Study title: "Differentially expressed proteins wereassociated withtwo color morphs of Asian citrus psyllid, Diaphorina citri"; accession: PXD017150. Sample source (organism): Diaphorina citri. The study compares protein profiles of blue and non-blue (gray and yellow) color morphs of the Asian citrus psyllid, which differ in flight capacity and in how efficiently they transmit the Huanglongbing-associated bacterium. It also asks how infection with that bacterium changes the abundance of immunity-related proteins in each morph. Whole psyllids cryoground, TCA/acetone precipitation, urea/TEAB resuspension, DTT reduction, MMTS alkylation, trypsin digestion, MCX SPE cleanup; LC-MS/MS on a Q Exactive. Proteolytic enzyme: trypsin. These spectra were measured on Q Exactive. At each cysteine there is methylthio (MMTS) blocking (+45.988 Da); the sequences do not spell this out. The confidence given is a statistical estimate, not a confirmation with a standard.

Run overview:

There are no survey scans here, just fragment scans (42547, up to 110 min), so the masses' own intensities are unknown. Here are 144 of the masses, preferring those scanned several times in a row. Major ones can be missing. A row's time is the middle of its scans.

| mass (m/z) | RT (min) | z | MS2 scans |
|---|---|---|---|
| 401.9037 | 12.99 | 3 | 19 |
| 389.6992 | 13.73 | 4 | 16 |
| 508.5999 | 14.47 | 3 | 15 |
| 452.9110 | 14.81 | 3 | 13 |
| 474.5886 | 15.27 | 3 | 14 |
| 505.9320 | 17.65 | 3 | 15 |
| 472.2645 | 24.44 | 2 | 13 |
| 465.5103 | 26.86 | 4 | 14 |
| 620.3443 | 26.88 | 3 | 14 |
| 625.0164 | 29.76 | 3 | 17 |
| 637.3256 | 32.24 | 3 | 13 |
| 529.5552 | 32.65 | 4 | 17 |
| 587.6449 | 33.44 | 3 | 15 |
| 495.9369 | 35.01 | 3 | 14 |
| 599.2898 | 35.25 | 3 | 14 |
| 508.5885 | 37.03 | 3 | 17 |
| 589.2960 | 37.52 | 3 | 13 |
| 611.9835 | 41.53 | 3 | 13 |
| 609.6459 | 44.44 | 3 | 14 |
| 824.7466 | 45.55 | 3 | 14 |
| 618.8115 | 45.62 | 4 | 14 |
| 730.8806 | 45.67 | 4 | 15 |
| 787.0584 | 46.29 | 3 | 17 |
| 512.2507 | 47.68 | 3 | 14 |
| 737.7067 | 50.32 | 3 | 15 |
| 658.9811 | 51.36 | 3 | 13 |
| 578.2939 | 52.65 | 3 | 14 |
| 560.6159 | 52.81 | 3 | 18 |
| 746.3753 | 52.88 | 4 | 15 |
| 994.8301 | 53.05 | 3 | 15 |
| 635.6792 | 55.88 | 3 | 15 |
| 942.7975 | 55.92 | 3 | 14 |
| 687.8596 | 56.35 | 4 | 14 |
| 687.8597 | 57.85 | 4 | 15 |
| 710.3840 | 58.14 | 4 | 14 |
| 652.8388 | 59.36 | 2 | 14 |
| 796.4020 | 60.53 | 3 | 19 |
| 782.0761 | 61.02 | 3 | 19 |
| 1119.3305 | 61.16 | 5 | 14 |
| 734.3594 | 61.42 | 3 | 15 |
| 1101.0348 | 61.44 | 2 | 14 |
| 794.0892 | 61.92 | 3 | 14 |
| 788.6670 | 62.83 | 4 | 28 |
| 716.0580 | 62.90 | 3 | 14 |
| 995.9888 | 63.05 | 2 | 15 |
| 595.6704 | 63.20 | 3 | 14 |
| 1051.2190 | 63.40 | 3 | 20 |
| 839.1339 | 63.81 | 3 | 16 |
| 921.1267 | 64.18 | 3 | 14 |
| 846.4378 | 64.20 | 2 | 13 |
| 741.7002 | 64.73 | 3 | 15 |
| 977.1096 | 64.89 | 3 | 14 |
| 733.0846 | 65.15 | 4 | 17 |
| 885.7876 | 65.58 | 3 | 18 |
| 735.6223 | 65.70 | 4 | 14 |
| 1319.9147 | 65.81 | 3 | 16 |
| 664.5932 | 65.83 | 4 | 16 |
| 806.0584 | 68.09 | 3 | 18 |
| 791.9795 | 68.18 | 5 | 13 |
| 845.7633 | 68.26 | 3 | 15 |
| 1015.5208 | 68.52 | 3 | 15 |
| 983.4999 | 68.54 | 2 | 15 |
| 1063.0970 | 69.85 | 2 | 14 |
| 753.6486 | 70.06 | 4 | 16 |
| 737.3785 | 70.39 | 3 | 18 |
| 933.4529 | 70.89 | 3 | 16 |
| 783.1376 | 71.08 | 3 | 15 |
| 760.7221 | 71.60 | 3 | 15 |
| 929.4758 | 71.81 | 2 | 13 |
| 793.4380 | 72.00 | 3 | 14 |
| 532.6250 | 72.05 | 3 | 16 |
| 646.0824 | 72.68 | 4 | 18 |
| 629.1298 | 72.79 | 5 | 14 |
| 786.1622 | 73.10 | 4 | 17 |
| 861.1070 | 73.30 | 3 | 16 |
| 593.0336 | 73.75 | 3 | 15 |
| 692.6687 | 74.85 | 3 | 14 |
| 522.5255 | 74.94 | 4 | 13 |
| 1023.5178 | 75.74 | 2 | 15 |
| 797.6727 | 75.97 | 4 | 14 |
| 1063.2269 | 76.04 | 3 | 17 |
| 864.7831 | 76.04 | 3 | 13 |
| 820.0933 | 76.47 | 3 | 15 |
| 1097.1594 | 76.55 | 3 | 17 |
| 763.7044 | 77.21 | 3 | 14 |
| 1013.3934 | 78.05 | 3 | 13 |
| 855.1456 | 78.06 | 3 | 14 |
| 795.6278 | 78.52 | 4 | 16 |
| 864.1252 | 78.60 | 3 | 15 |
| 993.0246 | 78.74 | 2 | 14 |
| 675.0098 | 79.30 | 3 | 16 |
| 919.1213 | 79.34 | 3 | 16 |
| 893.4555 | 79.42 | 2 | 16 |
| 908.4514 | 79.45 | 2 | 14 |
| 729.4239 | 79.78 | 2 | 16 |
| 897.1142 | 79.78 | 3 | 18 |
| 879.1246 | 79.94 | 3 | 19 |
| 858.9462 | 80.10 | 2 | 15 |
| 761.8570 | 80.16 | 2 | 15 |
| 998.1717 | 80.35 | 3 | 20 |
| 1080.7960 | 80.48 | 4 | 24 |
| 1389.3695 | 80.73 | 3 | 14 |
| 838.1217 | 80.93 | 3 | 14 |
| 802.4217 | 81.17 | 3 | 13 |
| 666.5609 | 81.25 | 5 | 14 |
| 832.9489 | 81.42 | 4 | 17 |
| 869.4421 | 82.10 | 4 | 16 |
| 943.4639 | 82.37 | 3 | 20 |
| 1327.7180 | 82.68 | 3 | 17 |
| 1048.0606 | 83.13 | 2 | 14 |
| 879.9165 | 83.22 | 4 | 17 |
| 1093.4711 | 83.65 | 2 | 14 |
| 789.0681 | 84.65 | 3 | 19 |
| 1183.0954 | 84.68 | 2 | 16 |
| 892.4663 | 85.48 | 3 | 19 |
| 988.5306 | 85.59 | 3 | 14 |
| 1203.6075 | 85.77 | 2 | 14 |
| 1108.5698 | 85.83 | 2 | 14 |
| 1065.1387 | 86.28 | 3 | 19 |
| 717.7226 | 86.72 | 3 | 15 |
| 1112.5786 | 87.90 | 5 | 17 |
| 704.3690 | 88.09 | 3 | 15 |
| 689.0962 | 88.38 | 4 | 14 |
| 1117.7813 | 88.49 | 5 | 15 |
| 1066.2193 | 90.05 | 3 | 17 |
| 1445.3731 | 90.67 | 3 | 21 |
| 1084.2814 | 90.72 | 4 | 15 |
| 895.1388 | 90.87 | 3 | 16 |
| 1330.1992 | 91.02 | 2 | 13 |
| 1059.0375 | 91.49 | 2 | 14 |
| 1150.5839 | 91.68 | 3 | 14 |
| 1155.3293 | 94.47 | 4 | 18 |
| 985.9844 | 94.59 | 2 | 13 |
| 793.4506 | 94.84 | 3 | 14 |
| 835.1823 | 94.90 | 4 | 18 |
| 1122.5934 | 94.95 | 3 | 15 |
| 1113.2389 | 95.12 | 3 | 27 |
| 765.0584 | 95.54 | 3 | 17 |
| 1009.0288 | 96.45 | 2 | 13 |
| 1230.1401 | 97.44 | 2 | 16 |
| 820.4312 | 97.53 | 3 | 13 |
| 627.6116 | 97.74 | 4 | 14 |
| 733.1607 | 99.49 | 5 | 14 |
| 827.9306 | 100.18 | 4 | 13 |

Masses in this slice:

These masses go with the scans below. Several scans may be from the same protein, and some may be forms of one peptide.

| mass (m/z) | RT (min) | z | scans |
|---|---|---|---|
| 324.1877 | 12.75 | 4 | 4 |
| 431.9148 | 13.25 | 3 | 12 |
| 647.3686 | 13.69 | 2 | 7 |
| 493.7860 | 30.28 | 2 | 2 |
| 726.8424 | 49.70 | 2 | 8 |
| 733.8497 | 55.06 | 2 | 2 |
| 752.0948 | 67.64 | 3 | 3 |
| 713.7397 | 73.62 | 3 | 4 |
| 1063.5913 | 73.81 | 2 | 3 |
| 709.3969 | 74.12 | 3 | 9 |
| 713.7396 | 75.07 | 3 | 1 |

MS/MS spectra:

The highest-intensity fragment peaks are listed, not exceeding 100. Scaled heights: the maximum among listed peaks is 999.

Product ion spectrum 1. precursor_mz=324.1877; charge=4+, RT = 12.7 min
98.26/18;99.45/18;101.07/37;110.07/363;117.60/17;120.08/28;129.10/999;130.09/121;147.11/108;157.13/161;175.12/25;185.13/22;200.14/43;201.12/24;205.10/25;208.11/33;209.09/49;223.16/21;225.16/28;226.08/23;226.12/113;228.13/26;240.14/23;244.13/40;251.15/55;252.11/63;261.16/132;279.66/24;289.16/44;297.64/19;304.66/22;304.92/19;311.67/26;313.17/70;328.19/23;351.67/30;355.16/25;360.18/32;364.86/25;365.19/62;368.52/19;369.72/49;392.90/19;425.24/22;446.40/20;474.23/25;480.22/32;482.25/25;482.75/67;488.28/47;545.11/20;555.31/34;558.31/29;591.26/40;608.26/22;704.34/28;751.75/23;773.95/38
What each peak is:
- 147.11: y1
- 261.16: y2
- 488.28: y4
- 313.17: y5++
- 369.72: y6++
- 555.31: y9++
- 185.13: b2
- 129.10: y1-H2O
- 130.09: y1-NH3
- 244.13: y2-NH3
- 304.66: y5-NH3++
- 482.25: y8-H2O++
- 482.75: y8-NH3++
- 157.13: a2
- 365.19: internal LHN
- 480.22: internal DLHN
- 101.07: immonium Q
- 110.07: immonium H
Proposed peptides:
* ALKQDLHNINK [99%]

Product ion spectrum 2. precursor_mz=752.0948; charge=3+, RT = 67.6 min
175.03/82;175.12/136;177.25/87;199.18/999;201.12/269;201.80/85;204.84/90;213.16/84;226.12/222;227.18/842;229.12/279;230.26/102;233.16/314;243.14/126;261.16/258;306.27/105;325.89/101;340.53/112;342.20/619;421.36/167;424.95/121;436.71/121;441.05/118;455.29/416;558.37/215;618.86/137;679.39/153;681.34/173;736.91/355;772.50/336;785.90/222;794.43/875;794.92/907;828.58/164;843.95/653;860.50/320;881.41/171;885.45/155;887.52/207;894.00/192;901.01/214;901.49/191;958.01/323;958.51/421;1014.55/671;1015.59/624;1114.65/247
What each peak is:
- 558.37: y5
- 772.50: y7
- 887.52: y8
- 1015.59: y9
- 1114.65: y10
- 679.39: y12++
- 736.91: y13++
- 794.43: y14++
- 843.95: y15++
- 958.01: y17++
- 1014.55: y18++
- 227.18: b2
- 455.29: b4
- 785.90: y14-NH3++
- 199.18: a2
- 201.12: internal ID-CO
- 213.16: internal LV
- 229.12: internal ID
- 342.20: internal LID
- 958.51: y17++ isotope
Proposed peptides:
* ILIDLVN(deam)DDKVQDTLAALRK [99%]

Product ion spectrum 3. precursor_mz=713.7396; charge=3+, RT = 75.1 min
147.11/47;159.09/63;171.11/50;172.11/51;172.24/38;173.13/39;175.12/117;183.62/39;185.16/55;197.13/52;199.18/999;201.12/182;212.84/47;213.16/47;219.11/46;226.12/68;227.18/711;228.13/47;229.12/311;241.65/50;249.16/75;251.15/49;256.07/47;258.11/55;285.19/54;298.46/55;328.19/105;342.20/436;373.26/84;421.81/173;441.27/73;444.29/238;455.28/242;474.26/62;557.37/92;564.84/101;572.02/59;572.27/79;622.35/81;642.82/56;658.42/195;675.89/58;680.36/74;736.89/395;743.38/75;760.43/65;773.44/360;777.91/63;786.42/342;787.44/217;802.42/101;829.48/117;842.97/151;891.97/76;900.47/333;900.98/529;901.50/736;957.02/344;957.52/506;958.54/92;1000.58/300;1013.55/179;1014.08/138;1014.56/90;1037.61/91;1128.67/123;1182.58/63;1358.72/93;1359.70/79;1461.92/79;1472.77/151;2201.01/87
Against scan 2, the neutral mass is about 115.07 Da lighter. Shared peaks include scan 2's b2 and b4. Shifted by that mass, divided by the ion's charge: scan 2's y14++ to 736.89 (y13++ here), y15++ to 786.42 (y14++ here), y17++ to 900.47 (y16++ here), y18++ to 957.02 (y17++ here).
What each peak is:
- 373.26: y3
- 444.29: y4
- 557.37: y5
- 658.42: y6
- 773.44: y7
- 901.50: y8
- 1000.58: y9
- 1128.67: y10
- 564.84: y10++
- 622.35: y11++
- 1358.72: y12
- 1472.77: y13
- 736.89: y13++
- 786.42: y14++
- 842.97: y15++
- 900.47: y16++
- 957.02: y17++
- 1013.55: y18++
- 227.18: b2
- 455.28: b4
- 172.11: y1-NH3
- 285.19: y2-NH3
- 777.91: y14-NH3++
- 891.97: y16-NH3++
- 199.18: a2
- 185.16: internal LV-CO
- 201.12: internal ID-CO
- 213.16: internal LV
- 228.13: internal VQ
- 229.12: internal ID
- 328.19: internal DLV
- 342.20: internal LID
- 441.27: internal IDLV
- 900.98: y16++ isotope
- 957.52: y17++ isotope
Proposed peptides:
* ILIDLVNDDKVQDTLAALR(me) [80%]

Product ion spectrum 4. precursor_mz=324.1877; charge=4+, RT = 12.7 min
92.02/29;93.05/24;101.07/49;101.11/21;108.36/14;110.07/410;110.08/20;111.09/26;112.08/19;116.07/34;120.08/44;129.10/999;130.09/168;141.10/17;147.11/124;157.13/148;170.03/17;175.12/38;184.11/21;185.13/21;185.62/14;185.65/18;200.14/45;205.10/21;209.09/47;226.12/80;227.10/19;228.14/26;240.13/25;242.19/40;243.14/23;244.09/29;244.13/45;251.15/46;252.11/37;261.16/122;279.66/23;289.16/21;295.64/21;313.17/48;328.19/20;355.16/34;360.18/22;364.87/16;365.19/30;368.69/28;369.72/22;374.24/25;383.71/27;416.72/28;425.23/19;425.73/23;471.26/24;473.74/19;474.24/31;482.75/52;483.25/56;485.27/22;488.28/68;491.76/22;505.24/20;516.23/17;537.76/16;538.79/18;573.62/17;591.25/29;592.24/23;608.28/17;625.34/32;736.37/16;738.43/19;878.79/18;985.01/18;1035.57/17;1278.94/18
The same precursor as scan 1 and at about the same time. Shared peaks include scan 1's b2, y1, y2, y4, y5++ and y6++.
What each peak is:
- 147.11: y1
- 261.16: y2
- 374.24: y3
- 488.28: y4
- 625.34: y5
- 313.17: y5++
- 738.43: y6
- 369.72: y6++
- 185.13: b2
- 129.10: y1-H2O
- 130.09: y1-NH3
- 243.14: y2-H2O
- 244.13: y2-NH3
- 471.26: y4-NH3
- 482.75: y8-NH3++
- 157.13: a2
- 365.19: internal LHN
- 485.27: internal LKQD
- 101.07: immonium Q
- 101.11: immonium K
- 110.07: immonium H
- 483.25: y8-NH3++ isotope
Proposed peptides:
* ALKQDLHNINK [99%]

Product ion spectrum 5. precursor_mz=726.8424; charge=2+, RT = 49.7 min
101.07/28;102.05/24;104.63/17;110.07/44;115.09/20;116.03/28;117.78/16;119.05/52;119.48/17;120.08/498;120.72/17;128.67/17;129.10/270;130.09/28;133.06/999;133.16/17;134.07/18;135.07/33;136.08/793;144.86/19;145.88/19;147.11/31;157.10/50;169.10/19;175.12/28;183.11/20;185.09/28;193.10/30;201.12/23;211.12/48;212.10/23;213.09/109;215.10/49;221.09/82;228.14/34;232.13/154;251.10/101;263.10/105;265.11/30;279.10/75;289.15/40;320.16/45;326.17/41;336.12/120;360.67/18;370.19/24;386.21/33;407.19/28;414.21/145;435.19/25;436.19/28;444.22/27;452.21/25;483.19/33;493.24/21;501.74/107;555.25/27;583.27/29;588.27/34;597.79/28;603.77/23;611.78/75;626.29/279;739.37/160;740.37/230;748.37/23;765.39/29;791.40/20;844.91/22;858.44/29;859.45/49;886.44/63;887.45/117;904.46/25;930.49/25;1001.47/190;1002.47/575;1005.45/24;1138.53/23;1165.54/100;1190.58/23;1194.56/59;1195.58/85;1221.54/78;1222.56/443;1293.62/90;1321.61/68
What each peak is:
- 133.06: y1
- 232.13: y2
- 289.15: y3
- 452.21: y4
- 228.14: b2
- 414.21: b4
- 626.29: b6
- 739.37: b7
- 370.19: b7++
- 886.44: b8
- 1001.47: b9
- 1221.54: b11
- 116.03: y1-NH3
- 215.10: y2-NH3
- 435.19: y4-NH3
- 211.12: b2-NH3
- 386.21: a4
- 858.44: a8
- 129.10: internal GV-CO
- 157.10: internal GV
- 185.09: internal PD-CO
- 193.10: internal YG-CO
- 213.09: internal PD
- 221.09: internal YG
- 251.10: internal DY-CO
- 263.10: internal FD
- 279.10: internal DY
- 320.16: internal YGV
- 326.17: internal PDI
- 336.12: internal DYG
- 483.19: internal FDYG
- 588.27: internal PDIFD
- 102.05: immonium E
- 120.08: immonium F
- 136.08: immonium Y
Proposed peptides:
* ARGEPDIFDYGVN [99%]

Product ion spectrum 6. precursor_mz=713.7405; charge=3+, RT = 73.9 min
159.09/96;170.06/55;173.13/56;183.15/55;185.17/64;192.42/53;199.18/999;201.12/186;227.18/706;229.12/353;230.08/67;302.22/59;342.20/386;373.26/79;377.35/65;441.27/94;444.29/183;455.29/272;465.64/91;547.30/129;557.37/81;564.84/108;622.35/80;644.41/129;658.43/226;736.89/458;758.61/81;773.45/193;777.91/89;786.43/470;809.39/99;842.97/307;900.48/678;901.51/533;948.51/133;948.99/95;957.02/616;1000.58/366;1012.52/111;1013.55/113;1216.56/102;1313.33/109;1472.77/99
Compared with scan 2, this peptide measures about 115.06 Da lighter. Recurring here: that scan's b2 and b4. Moved by the same mass, divided by the ion's charge: scan 2's y14++ to 736.89 (y13++ here), y15++ to 786.43 (y14++ here), y17++ to 900.48 (y16++ here), y18++ to 957.02 (y17++ here).
What each peak is:
- 302.22: y2
- 373.26: y3
- 444.29: y4
- 557.37: y5
- 658.43: y6
- 773.45: y7
- 901.51: y8
- 1000.58: y9
- 564.84: y10++
- 622.35: y11++
- 1472.77: y13
- 736.89: y13++
- 786.43: y14++
- 842.97: y15++
- 900.48: y16++
- 957.02: y17++
- 1013.55: y18++
- 227.18: b2
- 455.29: b4
- 777.91: y14-NH3++
- 948.51: y17-NH3++
- 199.18: a2
- 201.12: internal ID-CO
- 229.12: internal ID
- 230.08: internal ND
- 342.20: internal LID
- 441.27: internal IDLV
Proposed peptides:
* ILIDLVNDDKVQDTLAALR(me) [85%]

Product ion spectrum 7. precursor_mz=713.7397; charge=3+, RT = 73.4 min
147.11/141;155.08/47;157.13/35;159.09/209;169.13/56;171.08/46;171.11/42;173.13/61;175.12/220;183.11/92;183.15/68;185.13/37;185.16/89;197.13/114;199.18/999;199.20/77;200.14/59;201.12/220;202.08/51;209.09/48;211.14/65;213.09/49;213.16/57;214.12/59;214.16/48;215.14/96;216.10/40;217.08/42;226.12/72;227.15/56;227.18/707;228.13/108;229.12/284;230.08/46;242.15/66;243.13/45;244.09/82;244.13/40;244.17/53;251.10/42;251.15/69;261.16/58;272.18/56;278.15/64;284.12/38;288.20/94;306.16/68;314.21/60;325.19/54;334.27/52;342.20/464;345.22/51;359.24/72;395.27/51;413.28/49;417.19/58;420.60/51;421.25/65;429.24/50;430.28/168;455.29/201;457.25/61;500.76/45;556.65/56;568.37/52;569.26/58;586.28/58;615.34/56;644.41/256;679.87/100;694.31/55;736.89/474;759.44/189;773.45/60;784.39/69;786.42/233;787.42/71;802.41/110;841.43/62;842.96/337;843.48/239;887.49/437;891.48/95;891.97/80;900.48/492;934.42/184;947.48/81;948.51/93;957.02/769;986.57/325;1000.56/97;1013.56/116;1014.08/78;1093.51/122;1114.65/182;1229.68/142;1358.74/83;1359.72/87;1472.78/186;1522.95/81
What each peak is: -
Proposed peptides: none found

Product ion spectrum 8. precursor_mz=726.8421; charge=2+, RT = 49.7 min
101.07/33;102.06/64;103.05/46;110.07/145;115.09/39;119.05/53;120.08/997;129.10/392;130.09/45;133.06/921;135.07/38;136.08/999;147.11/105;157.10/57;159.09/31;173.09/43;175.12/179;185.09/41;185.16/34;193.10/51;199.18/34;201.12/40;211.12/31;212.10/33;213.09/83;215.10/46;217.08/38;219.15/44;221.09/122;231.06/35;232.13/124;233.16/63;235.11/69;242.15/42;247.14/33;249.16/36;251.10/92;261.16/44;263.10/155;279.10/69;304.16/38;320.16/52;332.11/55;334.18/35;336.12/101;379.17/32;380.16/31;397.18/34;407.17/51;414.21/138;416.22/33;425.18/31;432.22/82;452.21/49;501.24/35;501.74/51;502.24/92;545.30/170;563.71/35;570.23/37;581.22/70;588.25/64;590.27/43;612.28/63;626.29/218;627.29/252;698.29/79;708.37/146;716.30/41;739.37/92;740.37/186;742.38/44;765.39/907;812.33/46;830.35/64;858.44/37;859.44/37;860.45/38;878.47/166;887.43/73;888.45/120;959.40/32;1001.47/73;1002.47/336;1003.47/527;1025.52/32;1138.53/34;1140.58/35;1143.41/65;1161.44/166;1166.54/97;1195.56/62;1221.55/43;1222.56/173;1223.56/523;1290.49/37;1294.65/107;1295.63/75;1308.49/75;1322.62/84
Same precursor as scan 5 and at about the same time. The peaks in common include scan 5's b4, b6, b7, b9, b11, y1, y2 and y4.
What each peak is:
- 133.06: y1
- 232.13: y2
- 452.21: y4
- 414.21: b4
- 626.29: b6
- 739.37: b7
- 1001.47: b9
- 501.24: b9++
- 1221.55: b11
- 215.10: y2-NH3
- 211.12: b2-NH3
- 397.18: b4-NH3
- 320.16: internal YGV
- 336.12: internal DYG
- 102.06: immonium E
- 120.08: immonium F
- 136.08: immonium Y
Proposed peptides:
* ARGEPDIFDYGVN [99%]

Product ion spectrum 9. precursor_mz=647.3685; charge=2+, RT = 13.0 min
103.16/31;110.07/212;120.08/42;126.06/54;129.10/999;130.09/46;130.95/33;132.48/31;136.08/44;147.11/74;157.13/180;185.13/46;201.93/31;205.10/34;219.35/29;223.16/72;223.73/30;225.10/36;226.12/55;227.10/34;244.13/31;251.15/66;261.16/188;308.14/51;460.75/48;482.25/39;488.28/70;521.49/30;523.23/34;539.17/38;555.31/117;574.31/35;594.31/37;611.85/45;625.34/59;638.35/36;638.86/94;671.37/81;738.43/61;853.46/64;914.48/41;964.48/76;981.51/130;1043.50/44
Same neutral mass as scan 1, at another charge and at about the same time. The peaks in common include scan 1's b2, y1, y2, y4 and y9++.
What each peak is:
- 147.11: y1
- 261.16: y2
- 488.28: y4
- 625.34: y5
- 738.43: y6
- 853.46: y7
- 981.51: y8
- 555.31: y9++
- 611.85: y10++
- 185.13: b2
- 460.75: b8++
- 574.31: b10++
- 129.10: y1-H2O
- 130.09: y1-NH3
- 244.13: y2-NH3
- 964.48: y8-NH3
- 482.25: y8-H2O++
- 157.13: a2
- 638.35: prec-H2O++
- 638.86: prec-NH3++
- 223.16: internal LH-CO
- 251.15: internal LH
- 110.07: immonium H
Proposed peptides:
* ALKQDLHNINK [99%]

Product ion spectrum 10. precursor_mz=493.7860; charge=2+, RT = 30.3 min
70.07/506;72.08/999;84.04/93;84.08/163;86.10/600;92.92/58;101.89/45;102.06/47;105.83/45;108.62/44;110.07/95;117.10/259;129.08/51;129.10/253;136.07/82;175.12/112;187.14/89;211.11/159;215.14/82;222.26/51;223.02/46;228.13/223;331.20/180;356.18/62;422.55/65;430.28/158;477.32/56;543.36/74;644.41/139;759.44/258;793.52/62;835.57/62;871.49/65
What each peak is:
- 175.12: y1
- 430.28: y4
- 543.36: y5
- 644.41: y6
- 759.44: y7
- 228.13: b2
- 211.11: b2-NH3
- 187.14: internal TL-CO
- 215.14: internal TL
- 72.08: immonium V
- 84.04: immonium Q-NH3
- 86.10: immonium L/I
Proposed peptides:
* VQDTLAALR [99%]

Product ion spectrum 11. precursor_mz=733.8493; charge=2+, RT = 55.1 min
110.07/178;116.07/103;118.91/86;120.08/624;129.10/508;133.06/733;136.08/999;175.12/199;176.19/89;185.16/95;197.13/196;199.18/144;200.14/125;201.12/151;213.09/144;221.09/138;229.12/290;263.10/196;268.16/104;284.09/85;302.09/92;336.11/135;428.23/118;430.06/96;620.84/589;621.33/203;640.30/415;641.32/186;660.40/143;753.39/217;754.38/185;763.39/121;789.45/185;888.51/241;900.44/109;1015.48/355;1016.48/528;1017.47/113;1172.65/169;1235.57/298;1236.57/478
Against scan 5, the neutral mass is about 14.01 Da heavier. Recurring here: that scan's y1. Moved by the same mass: scan 5's b4 to 428.23, b6 to 640.30, b7 to 753.39, b8 to 900.44, b9 to 1015.48.
What each peak is:
- 133.06: y1
- 428.23: b4
- 640.30: b6
- 753.39: b7
- 900.44: b8
- 1015.48: b9
- 1235.57: b11
- 120.08: immonium F
- 136.08: immonium Y
Proposed peptides:
* ARGE(me)PDIFDYGVN [65%]
* AR(me)GEPDIFDYGVN [25%]
Positional isomers that this scan does not fully resolve.

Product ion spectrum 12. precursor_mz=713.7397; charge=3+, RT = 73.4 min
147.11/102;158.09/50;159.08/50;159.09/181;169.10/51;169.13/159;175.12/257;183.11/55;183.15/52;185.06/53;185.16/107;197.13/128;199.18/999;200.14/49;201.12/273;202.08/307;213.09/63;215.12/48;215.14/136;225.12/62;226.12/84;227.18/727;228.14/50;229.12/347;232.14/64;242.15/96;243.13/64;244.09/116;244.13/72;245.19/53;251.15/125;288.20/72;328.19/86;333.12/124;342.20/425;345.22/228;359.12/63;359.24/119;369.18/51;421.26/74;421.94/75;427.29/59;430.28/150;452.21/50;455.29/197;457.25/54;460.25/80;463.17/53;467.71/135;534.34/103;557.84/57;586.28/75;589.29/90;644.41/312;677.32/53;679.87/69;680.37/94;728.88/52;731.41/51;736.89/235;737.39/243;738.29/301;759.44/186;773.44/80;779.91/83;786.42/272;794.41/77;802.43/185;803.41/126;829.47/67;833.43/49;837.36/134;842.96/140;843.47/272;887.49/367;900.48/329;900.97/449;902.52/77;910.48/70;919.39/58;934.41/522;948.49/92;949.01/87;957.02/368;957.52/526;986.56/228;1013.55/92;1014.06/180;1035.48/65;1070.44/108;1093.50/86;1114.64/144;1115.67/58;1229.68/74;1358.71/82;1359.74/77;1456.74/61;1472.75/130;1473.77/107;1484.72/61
What each peak is: -
Proposed peptides: unknown

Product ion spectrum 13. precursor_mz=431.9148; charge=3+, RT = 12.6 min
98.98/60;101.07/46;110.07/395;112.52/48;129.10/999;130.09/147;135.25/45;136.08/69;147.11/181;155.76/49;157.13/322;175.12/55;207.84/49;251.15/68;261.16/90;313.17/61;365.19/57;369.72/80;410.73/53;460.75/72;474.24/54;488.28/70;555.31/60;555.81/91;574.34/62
Same neutral mass as scan 9, at another charge and at about the same time. The peaks in common include that scan's b8++, y1, y2, y4 and y9++.
What each peak is:
- 147.11: y1
- 261.16: y2
- 488.28: y4
- 313.17: y5++
- 369.72: y6++
- 555.31: y9++
- 460.75: b8++
- 129.10: y1-H2O
- 130.09: y1-NH3
- 157.13: a2
- 251.15: internal LH
- 365.19: internal LHN
- 101.07: immonium Q
- 110.07: immonium H
Proposed peptides:
* ALKQDLHNINK [99%]

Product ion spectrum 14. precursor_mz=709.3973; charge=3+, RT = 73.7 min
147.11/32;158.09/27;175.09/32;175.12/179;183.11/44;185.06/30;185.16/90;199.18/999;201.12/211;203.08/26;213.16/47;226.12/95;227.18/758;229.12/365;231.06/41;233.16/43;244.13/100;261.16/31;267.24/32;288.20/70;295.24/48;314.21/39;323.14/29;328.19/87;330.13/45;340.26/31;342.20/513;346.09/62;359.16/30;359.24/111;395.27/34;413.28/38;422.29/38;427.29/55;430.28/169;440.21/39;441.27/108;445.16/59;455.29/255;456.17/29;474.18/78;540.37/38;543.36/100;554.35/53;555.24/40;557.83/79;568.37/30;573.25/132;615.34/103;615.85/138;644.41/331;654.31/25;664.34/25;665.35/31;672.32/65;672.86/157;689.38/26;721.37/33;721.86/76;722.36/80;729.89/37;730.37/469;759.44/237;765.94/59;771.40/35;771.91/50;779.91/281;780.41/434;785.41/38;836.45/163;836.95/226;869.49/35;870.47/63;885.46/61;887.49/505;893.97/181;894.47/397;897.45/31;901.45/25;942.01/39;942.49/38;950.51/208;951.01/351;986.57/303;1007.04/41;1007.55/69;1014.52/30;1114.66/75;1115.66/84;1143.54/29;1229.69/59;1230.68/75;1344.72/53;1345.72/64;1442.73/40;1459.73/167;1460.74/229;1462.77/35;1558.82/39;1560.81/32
Compared with scan 2, this peptide measures about 128.09 Da lighter. The peaks in common include that scan's b2 and b4. Shifted by that mass: that scan's y5 to 430.28 (y4 here), y7 to 644.41 (y6 here), y8 to 759.44 (y7 here), y9 to 887.49 (y8 here), y10 to 986.57 (y9 here).
What each peak is:
- 175.12: y1
- 288.20: y2
- 359.24: y3
- 430.28: y4
- 543.36: y5
- 644.41: y6
- 759.44: y7
- 887.49: y8
- 986.57: y9
- 1114.66: y10
- 557.83: y10++
- 1229.69: y11
- 615.34: y11++
- 1344.72: y12
- 672.86: y12++
- 1459.73: y13
- 730.37: y13++
- 1558.82: y14
- 779.91: y14++
- 836.45: y15++
- 893.97: y16++
- 950.51: y17++
- 1007.04: y18++
- 227.18: b2
- 340.26: b3
- 455.29: b4
- 568.37: b5
- 158.09: y1-NH3
- 869.49: y8-H2O
- 870.47: y8-NH3
- 664.34: y12-NH3++
- 721.37: y13-H2O++
- 721.86: y13-NH3++
- 771.40: y14-NH3++
- 199.18: a2
- 427.29: a4
- 540.37: a5
- 185.16: internal LV-CO
- 201.12: internal ID-CO
- 213.16: internal LV
- 229.12: internal ID
- 231.06: internal N(deam)D
- 244.13: internal DK
- 328.19: internal DLV
- 330.13: internal VN(deam)D
- 342.20: internal LID
- 346.09: internal N(deam)DD
- 359.16: internal DDK
- 441.27: internal IDLV
- 445.16: internal VN(deam)DD
- 474.18: internal N(deam)DDK
- 615.85: y11++ isotope
- 722.36: y13-NH3++ isotope
- 771.91: y14-NH3++ isotope
- 780.41: y14++ isotope
- 836.95: y15++ isotope
- 951.01: y17++ isotope
- 1007.55: y18++ isotope
- 1115.66: y10 isotope
- 1345.72: y12 isotope
- 1460.74: y13 isotope
Proposed peptides:
* ILIDLVN(deam)DDKVQDTLAALR [99%]

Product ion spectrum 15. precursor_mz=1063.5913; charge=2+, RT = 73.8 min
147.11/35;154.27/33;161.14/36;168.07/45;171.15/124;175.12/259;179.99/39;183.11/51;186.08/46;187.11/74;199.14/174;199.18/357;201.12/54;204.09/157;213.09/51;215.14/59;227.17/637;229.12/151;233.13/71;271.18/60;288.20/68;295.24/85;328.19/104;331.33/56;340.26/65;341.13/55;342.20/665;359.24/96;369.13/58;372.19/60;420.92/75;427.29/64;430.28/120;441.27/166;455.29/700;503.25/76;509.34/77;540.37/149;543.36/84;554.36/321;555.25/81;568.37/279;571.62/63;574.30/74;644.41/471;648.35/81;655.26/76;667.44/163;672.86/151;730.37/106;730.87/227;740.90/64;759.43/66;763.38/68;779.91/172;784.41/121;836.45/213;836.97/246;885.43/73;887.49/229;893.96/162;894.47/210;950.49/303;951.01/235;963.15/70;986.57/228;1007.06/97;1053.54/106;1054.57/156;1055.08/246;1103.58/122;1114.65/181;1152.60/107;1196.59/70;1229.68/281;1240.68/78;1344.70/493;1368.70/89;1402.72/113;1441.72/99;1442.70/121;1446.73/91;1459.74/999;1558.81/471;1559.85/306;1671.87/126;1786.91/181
The same neutral mass as scan 14, at another charge and at about the same time. Shared peaks include that scan's y13, y13++, y14, y14++, y15++, y16++, y17++ and y18++.
What each peak is:
- 175.12: y1
- 288.20: y2
- 359.24: y3
- 430.28: y4
- 543.36: y5
- 644.41: y6
- 759.43: y7
- 887.49: y8
- 986.57: y9
- 1114.65: y10
- 1229.68: y11
- 1344.70: y12
- 672.86: y12++
- 1459.74: y13
- 730.37: y13++
- 1558.81: y14
- 779.91: y14++
- 1671.87: y15
- 836.45: y15++
- 1786.91: y16
- 893.96: y16++
- 950.49: y17++
- 1007.06: y18++
- 227.17: b2
- 340.26: b3
- 455.29: b4
- 568.37: b5
- 667.44: b6
- 271.18: y2-NH3
- 1441.72: y13-H2O
- 1442.70: y13-NH3
- 885.43: y16-NH3++
- 199.18: a2
- 427.29: a4
- 540.37: a5
- 1054.57: prec-H2O++
- 1055.08: prec-NH3++
- 201.12: internal ID-CO
- 215.14: internal TL
- 229.12: internal ID
- 328.19: internal DLV
- 342.20: internal LID
- 441.27: internal IDLV
Proposed peptides:
* ILIDLVN(deam)DDKVQDTLAALR [99%]

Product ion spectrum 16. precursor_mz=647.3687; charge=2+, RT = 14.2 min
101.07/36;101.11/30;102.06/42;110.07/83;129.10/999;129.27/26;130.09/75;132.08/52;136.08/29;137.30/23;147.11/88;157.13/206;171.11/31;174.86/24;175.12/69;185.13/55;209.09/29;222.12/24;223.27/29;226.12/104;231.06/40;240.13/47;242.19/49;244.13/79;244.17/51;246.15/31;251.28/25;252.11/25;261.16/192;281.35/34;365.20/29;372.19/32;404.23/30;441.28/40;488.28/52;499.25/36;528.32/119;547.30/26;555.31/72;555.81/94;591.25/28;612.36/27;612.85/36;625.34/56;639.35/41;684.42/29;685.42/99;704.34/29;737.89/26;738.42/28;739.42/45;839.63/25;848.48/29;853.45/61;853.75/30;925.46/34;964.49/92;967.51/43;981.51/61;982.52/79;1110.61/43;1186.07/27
Same neutral mass as scan 13, at another charge, but 2 min later. Shared peaks include scan 13's y1, y2, y4 and y9++.
What each peak is:
- 147.11: y1
- 261.16: y2
- 488.28: y4
- 625.34: y5
- 738.42: y6
- 853.45: y7
- 981.51: y8
- 555.31: y9++
- 185.13: b2
- 441.28: b4
- 129.10: y1-H2O
- 130.09: y1-NH3
- 244.13: y2-NH3
- 157.13: a2
- 372.19: internal KQD
- 101.07: immonium Q
- 101.11: immonium K
- 110.07: immonium H
- 555.81: y9++ isotope
Proposed peptides:
* ALKQDLHNINK [99%]

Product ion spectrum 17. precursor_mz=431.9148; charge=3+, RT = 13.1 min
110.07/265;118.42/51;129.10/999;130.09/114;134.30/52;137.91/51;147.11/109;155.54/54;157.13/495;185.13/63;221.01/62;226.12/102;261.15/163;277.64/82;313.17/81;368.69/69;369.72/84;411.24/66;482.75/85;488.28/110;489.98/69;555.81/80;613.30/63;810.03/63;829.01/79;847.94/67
Same precursor as scan 13. Shared peaks include scan 13's y1, y2, y4, y5++ and y6++.
What each peak is:
- 147.11: y1
- 261.15: y2
- 488.28: y4
- 313.17: y5++
- 369.72: y6++
- 185.13: b2
- 129.10: y1-H2O
- 130.09: y1-NH3
- 482.75: y8-NH3++
- 157.13: a2
- 110.07: immonium H
Proposed peptides:
* ALKQDLHNINK [99%]

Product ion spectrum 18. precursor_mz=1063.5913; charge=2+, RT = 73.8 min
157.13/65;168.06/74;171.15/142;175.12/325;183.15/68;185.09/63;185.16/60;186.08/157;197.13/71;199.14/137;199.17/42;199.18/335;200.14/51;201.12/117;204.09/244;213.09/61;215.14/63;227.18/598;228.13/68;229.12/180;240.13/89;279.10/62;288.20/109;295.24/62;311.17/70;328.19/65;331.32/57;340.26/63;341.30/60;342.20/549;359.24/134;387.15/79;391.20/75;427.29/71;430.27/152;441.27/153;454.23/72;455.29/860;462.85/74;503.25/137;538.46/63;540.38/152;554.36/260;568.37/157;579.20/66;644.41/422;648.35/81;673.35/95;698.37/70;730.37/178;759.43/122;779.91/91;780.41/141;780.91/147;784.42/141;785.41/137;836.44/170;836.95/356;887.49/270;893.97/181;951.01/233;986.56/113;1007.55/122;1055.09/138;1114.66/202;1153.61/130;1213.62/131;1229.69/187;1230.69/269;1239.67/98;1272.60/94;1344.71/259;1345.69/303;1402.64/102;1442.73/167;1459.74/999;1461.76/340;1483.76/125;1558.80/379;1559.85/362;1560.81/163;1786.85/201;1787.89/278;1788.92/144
The same precursor as scan 15 and at about the same time. The peaks in common include that scan's y11, y12, y13, y13++, y14, y14++, y15++ and y16++.
What each peak is:
- 175.12: y1
- 288.20: y2
- 359.24: y3
- 430.27: y4
- 644.41: y6
- 759.43: y7
- 887.49: y8
- 986.56: y9
- 1114.66: y10
- 1229.69: y11
- 1344.71: y12
- 1459.74: y13
- 730.37: y13++
- 1558.80: y14
- 779.91: y14++
- 836.44: y15++
- 893.97: y16++
- 227.18: b2
- 340.26: b3
- 455.29: b4
- 568.37: b5
- 1239.67: b11
- 1442.73: y13-NH3
- 199.18: a2
- 427.29: a4
- 540.38: a5
- 1055.09: prec-NH3++
- 197.13: internal TL-H2O
- 200.14: internal VQ-CO
- 201.12: internal ID-CO
- 215.14: internal TL
- 228.13: internal VQ
- 229.12: internal ID
- 328.19: internal DLV
- 342.20: internal LID
- 441.27: internal IDLV
- 780.41: y14++ isotope
- 780.91: y14++ 2nd isotope
- 1230.69: y11 isotope
Proposed peptides:
* ILIDLVN(deam)DDKVQDTLAALR [90%]

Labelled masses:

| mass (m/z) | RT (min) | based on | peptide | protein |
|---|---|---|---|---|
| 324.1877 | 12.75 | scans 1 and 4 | ALKQDLHNINK | Uncharacterized protein LOC103508016 (A0A1S3CZ45) |
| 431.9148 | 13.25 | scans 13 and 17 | ALKQDLHNINK | Uncharacterized protein LOC103508016 (A0A1S3CZ45) |
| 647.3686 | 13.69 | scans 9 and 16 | ALKQDLHNINK | Uncharacterized protein LOC103508016 (A0A1S3CZ45) |
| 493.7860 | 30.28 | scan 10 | VQDTLAALR | Uncharacterized protein LOC103508016 (A0A1S3CZ45) |
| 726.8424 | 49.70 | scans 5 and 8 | ARGEPDIFDYGVN | Uncharacterized protein LOC103508016 (A0A1S3CZ45) |
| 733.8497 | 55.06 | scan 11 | ARGE(me)PDIFDYGVN (site uncertain) | Uncharacterized protein LOC103508016 (A0A1S3CZ45) |
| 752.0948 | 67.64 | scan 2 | ILIDLVN(deam)DDKVQDTLAALRK | Uncharacterized protein LOC103508016 (A0A1S3CZ45) |
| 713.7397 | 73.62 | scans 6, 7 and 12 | ILIDLVNDDKVQDTLAALR(me) | Uncharacterized protein LOC103508016 (A0A1S3CZ45) |
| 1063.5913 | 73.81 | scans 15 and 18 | ILIDLVN(deam)DDKVQDTLAALR | Uncharacterized protein LOC103508016 (A0A1S3CZ45) |
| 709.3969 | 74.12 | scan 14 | ILIDLVN(deam)DDKVQDTLAALR | Uncharacterized protein LOC103508016 (A0A1S3CZ45) |
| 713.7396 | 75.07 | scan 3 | ILIDLVNDDKVQDTLAALR(me) (uncertain) | Uncharacterized protein LOC103508016 (A0A1S3CZ45), if the peptide is right |

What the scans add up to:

- Scans 1, 2, 4, 5, 6, 8, 9, 10, 11, 13, 14, 15, 16, 17 and 18: 5 peptides of Uncharacterized protein LOC103508016 (LOC103508016, A0A1S3CZ45). These scans cover residues 69-88 and 92-115 of its 115 residues. Scan 3 may belong here too.